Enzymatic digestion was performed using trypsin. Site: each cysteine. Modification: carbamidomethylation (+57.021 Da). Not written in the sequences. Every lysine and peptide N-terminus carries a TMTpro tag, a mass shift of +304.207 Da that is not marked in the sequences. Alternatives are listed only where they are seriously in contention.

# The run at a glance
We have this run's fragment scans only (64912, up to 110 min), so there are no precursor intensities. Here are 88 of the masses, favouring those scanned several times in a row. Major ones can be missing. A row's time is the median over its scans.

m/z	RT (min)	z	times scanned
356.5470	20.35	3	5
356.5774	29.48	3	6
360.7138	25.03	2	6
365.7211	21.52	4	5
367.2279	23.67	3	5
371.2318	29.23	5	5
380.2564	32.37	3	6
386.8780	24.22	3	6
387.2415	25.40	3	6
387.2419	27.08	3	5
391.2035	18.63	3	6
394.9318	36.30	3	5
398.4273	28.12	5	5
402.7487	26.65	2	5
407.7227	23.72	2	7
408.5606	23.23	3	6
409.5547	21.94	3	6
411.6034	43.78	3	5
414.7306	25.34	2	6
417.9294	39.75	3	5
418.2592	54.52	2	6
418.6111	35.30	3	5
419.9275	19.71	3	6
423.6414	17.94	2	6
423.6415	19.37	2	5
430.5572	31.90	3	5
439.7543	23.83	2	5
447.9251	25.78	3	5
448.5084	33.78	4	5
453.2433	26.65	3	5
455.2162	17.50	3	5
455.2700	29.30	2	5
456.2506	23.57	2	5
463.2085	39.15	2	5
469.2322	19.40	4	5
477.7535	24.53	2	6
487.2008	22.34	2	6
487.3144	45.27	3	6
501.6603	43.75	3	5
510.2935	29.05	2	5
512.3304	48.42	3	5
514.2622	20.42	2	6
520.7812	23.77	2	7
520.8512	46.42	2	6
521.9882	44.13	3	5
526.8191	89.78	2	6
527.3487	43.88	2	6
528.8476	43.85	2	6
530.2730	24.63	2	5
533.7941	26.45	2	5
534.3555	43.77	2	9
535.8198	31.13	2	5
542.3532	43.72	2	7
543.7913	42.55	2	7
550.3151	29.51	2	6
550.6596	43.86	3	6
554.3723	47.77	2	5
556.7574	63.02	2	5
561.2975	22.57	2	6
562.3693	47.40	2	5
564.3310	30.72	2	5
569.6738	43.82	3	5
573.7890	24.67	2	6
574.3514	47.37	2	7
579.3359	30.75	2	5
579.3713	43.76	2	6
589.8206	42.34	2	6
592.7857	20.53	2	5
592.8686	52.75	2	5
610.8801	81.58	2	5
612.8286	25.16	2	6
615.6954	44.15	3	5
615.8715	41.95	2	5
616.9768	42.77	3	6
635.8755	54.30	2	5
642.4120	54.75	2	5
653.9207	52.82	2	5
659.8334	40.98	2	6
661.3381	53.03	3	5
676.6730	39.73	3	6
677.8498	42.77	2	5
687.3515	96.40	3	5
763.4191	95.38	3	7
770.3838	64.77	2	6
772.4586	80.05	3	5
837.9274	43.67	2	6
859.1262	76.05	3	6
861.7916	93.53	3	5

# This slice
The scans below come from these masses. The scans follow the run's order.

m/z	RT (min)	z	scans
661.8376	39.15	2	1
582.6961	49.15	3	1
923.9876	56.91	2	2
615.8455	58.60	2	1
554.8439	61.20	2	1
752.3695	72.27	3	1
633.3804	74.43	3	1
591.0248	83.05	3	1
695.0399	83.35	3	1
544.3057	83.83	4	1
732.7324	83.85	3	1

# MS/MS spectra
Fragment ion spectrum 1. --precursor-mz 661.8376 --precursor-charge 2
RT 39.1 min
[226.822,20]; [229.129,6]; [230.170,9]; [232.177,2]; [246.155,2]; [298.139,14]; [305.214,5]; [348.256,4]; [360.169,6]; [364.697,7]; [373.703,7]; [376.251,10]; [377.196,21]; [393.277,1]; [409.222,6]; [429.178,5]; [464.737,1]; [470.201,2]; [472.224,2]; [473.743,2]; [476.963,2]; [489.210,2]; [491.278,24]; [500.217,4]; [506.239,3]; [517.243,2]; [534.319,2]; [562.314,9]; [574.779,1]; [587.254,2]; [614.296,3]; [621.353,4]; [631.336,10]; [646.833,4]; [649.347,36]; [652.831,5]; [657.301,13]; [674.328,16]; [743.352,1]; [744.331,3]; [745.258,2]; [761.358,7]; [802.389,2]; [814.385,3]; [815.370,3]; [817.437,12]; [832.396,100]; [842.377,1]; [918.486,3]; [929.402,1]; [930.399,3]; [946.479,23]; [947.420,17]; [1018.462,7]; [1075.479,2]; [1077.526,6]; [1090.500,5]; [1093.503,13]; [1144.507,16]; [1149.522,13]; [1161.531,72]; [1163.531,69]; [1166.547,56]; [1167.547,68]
Annotation: 229.129 y2-NH3, 246.155 y2, 298.139 internal-PAE, 305.214 cleaved tag, 348.256 a1, 360.169 y3-NH3, 376.251 b1, 377.196 y3, 429.178 internal-PAEM, 489.210 y4-NH3, 491.278 b2, 500.217 internal-PAEMA, 506.239 y4, 534.319 a3, 562.314 b3, 621.353 a4, 631.336 b4-H2O, 649.347 b4, 652.831 precursor-H2O(2+), 657.301 y6-NH3, 674.328 y6, 743.352 y7-H2O, 744.331 y7-NH3, 761.358 y7, 814.385 y8-H2O, 815.370 y8-NH3, 817.437 b6, 832.396 y8, 918.486 a7, 930.399 y9-NH3, 946.479 b7, 947.420 y9, 1077.526 b8
Top hit: ADASPAEMAR
ID confidence: firm
Competing matches: none

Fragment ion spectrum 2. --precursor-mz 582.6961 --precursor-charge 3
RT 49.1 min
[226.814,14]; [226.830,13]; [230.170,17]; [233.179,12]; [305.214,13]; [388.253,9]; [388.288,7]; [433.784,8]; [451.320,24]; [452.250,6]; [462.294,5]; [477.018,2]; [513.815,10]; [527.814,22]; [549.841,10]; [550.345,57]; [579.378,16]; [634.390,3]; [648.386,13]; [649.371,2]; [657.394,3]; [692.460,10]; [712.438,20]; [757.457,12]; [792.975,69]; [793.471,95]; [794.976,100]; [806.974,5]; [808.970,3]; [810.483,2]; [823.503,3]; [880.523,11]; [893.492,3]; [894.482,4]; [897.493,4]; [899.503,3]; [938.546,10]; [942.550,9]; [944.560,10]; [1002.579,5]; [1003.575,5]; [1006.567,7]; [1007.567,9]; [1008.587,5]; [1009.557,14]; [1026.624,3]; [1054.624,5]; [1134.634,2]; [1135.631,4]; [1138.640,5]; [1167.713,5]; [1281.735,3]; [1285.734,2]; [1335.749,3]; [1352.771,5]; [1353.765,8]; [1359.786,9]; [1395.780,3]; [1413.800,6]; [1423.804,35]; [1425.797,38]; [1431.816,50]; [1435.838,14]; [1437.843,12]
Annotation: 305.214 cleaved tag, 433.784 b2(2+), 451.320 y1, 462.294 b3(2+), 527.814 b4(2+), 579.378 y2, 648.386 b6(2+), 692.460 y3, 823.503 y4, 880.523 y5, 1009.557 y6, 1026.624 a4, 1054.624 b4, 1167.713 b5
Top hit: KEGMIQK
ID confidence: firm
Competing matches: none

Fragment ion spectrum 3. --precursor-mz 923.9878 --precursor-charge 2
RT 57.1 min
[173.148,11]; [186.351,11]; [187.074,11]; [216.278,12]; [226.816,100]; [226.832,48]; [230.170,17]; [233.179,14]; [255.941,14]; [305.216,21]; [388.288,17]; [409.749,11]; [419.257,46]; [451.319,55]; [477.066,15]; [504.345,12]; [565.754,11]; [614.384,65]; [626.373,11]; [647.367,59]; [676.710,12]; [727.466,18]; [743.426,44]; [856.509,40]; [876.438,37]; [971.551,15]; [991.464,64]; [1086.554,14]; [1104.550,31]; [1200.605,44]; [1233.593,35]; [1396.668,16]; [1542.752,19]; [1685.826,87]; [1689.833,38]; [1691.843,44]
Annotation: 305.216 cleaved tag, 419.257 b1, 451.319 y1, 504.345 a2, 614.384 y2, 647.367 b3, 743.426 y3, 856.509 y4, 876.438 b5, 991.464 b6, 1086.554 y6, 1104.550 b7, 1200.605 y7, 1233.593 b8
Top hit: NLDNDDIEYK
ID confidence: firm
Competing matches: none

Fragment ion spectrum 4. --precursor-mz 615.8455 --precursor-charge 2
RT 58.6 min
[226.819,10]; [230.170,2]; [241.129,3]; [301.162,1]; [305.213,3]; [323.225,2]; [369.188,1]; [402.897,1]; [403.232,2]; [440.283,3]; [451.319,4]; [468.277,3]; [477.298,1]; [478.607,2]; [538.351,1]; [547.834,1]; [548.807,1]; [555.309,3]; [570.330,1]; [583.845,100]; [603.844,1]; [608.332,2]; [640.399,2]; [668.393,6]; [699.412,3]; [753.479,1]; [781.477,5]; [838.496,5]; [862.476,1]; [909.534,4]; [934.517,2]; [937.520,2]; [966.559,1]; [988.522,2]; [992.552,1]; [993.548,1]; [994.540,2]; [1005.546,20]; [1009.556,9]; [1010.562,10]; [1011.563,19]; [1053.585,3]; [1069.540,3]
Annotation: 305.213 cleaved tag, 440.283 a1, 468.277 b1, 555.309 b2, 583.845 precursor-CH4SO(2+), 640.399 a3, 668.393 b3, 699.412 y7-CH4SO, 753.479 a4, 781.477 b4, 838.496 b5, 909.534 b6
Top hit: YSLLGAM[+15.9949]R
ID confidence: good
Competing matches: none

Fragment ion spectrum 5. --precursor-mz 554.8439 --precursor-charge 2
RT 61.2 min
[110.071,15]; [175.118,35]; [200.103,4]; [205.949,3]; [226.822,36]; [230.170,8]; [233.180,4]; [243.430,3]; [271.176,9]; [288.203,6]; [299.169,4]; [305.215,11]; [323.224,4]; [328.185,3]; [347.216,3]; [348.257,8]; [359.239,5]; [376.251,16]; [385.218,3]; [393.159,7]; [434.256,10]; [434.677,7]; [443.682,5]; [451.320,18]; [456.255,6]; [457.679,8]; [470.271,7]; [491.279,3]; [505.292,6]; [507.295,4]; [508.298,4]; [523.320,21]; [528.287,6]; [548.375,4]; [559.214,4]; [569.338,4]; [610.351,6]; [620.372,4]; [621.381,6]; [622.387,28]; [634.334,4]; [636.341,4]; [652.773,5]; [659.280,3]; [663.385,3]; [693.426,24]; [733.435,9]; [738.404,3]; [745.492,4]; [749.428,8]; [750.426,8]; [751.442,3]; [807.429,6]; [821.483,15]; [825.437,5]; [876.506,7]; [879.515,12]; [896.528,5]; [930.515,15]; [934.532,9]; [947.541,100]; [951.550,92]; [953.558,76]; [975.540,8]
Annotation: 175.118 y1, 271.176 y2-NH3, 288.203 y2, 299.169 internal-VAQ, 305.215 cleaved tag, 348.257 a1, 376.251 b1, 470.271 y4-NH3, 523.320 b2, 569.338 y5-NH3, 622.387 b3, 693.426 b4, 733.435 y6, 821.483 b5
Top hit: AFVAQLR
ID confidence: firm
Competing matches: none

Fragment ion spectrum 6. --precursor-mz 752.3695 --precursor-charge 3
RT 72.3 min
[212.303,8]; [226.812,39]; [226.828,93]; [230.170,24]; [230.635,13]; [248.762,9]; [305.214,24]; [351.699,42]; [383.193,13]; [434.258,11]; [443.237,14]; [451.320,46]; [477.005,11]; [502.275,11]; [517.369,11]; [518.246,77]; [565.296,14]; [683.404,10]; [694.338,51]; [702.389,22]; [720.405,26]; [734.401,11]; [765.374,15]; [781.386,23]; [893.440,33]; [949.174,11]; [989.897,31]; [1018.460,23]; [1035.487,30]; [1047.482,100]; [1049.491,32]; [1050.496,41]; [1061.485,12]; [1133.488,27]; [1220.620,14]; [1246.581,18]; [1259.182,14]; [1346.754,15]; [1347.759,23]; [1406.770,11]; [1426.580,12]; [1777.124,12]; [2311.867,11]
Annotation: 230.635 y3(2+), 305.214 cleaved tag, 351.699 y5(2+), 434.258 b1, 443.237 y3-NH3, 518.246 y8(2+), 565.296 b2, 694.338 b3, 702.389 y5, 765.374 b4, 781.386 y13(2+), 893.440 b5, 1018.460 y8-NH3, 1035.487 y8, 1133.488 y9-NH3, 1220.620 b8, 1246.581 y10-NH3
Top hit: EMEAQVLDSMDLERER
ID confidence: firm
Competing matches: none

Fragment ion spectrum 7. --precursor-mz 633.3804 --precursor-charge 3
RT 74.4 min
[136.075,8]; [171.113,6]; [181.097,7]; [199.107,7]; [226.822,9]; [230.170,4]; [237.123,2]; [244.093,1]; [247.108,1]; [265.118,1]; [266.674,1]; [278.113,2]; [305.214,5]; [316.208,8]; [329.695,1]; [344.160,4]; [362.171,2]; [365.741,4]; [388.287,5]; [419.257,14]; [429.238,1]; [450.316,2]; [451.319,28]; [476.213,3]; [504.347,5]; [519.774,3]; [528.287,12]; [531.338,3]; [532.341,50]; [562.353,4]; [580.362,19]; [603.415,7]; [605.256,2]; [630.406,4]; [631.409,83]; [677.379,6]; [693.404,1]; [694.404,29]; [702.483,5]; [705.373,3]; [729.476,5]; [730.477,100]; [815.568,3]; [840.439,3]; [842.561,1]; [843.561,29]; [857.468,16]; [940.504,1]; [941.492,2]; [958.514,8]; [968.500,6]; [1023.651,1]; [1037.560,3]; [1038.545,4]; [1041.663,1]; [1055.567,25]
Annotation: 136.075 Y immonium, 171.113 internal-PT-CO, 181.097 internal-PT-H2O, 199.107 internal-PT, 237.123 internal-TY-CO, 244.093 internal-NE, 247.108 internal-TY-H2O, 265.118 internal-TY, 278.113 internal-YN, 305.214 cleaved tag, 344.160 internal-PTY-H2O, 362.171 internal-PTY, 419.257 b1, 429.238 y4(2+), 451.319 y1, 476.213 internal-PTYN, 504.347 a2, 519.774 y6-NH3(2+), 528.287 y6(2+), 532.341 b2, 562.353 y2-H2O, 580.362 y2, 603.415 a3, 605.256 internal-PTYNE, 631.409 b3, 677.379 y3-NH3, 694.404 y3, 702.483 a4, 730.477 b4, 815.568 a5, 840.439 y4-NH3, 843.561 b5, 857.468 y4, 940.504 y5-H2O, 941.492 y5-NH3, 958.514 y5, 1023.651 b7-H2O, 1037.560 y6-H2O, 1038.545 y6-NH3, 1041.663 b7, 1055.567 y6
Top hit: NLVVIPTYNEK
ID confidence: firm
Competing matches: none

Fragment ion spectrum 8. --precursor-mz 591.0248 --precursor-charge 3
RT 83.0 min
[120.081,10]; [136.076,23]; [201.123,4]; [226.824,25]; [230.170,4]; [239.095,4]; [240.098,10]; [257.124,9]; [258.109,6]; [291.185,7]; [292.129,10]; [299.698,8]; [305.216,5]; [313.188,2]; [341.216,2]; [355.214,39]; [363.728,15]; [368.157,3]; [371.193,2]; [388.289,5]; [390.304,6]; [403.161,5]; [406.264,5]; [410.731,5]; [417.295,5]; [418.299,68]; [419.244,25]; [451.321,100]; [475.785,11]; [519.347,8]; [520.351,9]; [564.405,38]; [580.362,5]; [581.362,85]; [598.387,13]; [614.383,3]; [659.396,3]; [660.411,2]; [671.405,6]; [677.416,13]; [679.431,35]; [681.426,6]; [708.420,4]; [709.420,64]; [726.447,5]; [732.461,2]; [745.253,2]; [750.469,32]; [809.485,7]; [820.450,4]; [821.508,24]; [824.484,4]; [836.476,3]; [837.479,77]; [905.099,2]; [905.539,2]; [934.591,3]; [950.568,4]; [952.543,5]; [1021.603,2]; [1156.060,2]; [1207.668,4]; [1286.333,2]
Annotation: 136.076 Y immonium, 257.124 internal-QQ, 258.109 internal-AAD, 292.129 internal-YQ, 305.216 cleaved tag, 313.188 internal-QLA, 371.193 internal-LAAD, 390.304 a1, 418.299 b1, 451.321 y1, 564.405 y2, 581.362 b2, 679.431 y3, 681.426 a3, 709.420 b3, 732.461 y4-H2O, 750.469 y4, 809.485 a4, 820.450 b4-NH3, 821.508 y5, 837.479 b4, 934.591 y6, 950.568 b5, 1021.603 b6, 1207.668 b8
Top hit: LYQQLAADLK
ID confidence: firm
Competing matches: none

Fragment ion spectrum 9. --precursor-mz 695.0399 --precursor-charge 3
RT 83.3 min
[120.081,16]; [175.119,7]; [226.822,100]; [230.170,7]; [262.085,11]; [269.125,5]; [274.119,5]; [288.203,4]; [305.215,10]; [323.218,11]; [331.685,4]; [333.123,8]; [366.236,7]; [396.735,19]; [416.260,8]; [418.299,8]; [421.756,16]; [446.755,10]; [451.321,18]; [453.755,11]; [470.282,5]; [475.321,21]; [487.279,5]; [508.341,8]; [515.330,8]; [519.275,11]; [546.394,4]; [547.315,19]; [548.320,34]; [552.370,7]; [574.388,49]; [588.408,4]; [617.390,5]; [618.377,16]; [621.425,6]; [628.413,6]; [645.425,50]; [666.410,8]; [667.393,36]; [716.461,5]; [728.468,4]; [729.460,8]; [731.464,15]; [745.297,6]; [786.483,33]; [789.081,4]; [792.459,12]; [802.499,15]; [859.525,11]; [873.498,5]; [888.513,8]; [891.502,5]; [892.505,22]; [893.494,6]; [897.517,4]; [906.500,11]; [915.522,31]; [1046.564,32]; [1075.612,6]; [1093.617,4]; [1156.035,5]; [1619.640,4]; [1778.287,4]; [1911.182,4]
Annotation: 175.119 y1, 288.203 y2, 305.215 cleaved tag, 333.123 internal-AM[+15.9949]N, 416.260 y3, 475.321 b2, 515.330 y4, 546.394 a3, 574.388 b3, 628.413 y5, 645.425 b4, 729.460 y6, 786.483 y7, 792.459 b5, 897.517 y8-H2O, 906.500 b6, 915.522 y8, 1046.564 y9
Top hit: GLVAM[+15.9949]NMMEGTLVQIR
ID confidence: firm
Competing matches: none
Probable second peptide in the scan: IAELAGFSVPENTK/3 at m/z 695.40, with 451.321 y1, 552.370 y2, 618.377 b3, 666.410 y3, 731.464 b4, 802.499 b5, 859.525 b6, 892.505 y5, 1093.617 b8

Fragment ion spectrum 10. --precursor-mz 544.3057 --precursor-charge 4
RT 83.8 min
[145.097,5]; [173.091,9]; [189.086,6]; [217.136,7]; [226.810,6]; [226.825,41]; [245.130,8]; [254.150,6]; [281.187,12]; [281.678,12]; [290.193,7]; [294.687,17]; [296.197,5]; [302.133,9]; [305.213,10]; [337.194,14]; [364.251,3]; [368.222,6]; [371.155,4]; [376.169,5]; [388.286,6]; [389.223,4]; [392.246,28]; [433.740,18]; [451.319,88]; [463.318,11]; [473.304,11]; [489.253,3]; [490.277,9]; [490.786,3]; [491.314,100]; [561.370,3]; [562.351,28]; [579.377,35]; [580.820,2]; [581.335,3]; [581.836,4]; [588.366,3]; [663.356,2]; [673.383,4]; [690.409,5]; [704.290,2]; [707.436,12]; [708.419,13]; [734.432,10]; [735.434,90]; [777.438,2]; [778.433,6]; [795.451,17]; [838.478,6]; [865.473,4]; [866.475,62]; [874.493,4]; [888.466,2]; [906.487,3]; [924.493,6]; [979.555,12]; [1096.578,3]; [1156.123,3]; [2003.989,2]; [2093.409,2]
Annotation: 145.097 internal-TA-CO, 173.091 internal-TA, 245.130 internal-PF, 281.678 y2-NH3(2+), 290.193 y2(2+), 302.133 internal-TAE, 305.213 cleaved tag, 364.251 a1, 376.169 internal-PFM, 389.223 y4-H2O(2+), 392.246 b1, 451.319 y1, 463.318 a2, 473.304 b2-H2O, 489.253 internal-PFML, 491.314 b2, 561.370 y2-H2O, 562.351 y2-NH3, 579.377 y2, 588.366 b3, 690.409 y3-H2O, 707.436 a4, 708.419 y3, 735.434 b4, 777.438 y4-H2O, 795.451 y4, 838.478 a5, 866.475 b5, 906.487 y5-H2O, 924.493 y5, 979.555 b6, 1096.578 y7
Top hit: SVPFMLVTAESEQK
ID confidence: firm
Competing matches: none

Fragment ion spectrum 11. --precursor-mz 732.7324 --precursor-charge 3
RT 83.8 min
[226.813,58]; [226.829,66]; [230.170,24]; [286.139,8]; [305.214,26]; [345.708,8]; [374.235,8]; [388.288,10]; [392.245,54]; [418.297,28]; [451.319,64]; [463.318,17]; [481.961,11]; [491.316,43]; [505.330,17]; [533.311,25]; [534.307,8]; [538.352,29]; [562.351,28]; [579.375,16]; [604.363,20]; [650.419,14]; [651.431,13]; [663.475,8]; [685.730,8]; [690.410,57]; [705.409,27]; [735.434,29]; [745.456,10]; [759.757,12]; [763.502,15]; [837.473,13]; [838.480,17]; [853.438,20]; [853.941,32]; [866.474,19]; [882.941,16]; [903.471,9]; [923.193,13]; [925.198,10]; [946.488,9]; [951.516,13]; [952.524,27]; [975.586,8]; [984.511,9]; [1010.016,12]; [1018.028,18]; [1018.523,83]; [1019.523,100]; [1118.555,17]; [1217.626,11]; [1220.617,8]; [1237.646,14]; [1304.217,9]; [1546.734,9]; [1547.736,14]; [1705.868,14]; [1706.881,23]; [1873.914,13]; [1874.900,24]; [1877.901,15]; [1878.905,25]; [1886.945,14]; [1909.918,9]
Compared with scan 10, the neutral mass is about 21.98 Da heavier. The peaks in common include that scan's b1, b2, b4, b5, y1 and y2. Moved by the same mass: scan 10's y7 to 1118.555.
Annotation: 305.214 cleaved tag, 345.708 y3-H2O(2+), 392.245 b1, 451.319 y1, 463.318 a2, 491.316 b2, 562.351 y2-NH3, 579.375 y2, 690.410 y3-H2O, 735.434 b4, 838.480 a5, 853.438 y12(2+), 853.941 y12(2+) isotope, 866.474 b5, 1118.555 y7, 1217.626 y8, 1705.868 y12, 1706.881 y12 isotope
Top hit: SVPFMLVTAESEQK with a sodium ion in place of a proton (+21.982 Da) (unlocalised)
ID confidence: good
Competing matches: none

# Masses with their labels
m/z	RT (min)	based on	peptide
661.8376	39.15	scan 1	ADASPAEMAR
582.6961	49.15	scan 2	KEGMIQK
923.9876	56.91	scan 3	NLDNDDIEYK
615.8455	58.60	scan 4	YSLLGAM[+15.9949]R
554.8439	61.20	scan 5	AFVAQLR
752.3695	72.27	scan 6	EMEAQVLDSMDLERER
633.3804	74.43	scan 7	NLVVIPTYNEK
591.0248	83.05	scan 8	LYQQLAADLK
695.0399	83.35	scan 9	GLVAM[+15.9949]NMMEGTLVQIR
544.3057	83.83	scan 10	SVPFMLVTAESEQK
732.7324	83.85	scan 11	SVPFMLVTAESEQK, carrying a sodium ion in place of a proton (+21.982 Da) at an undetermined site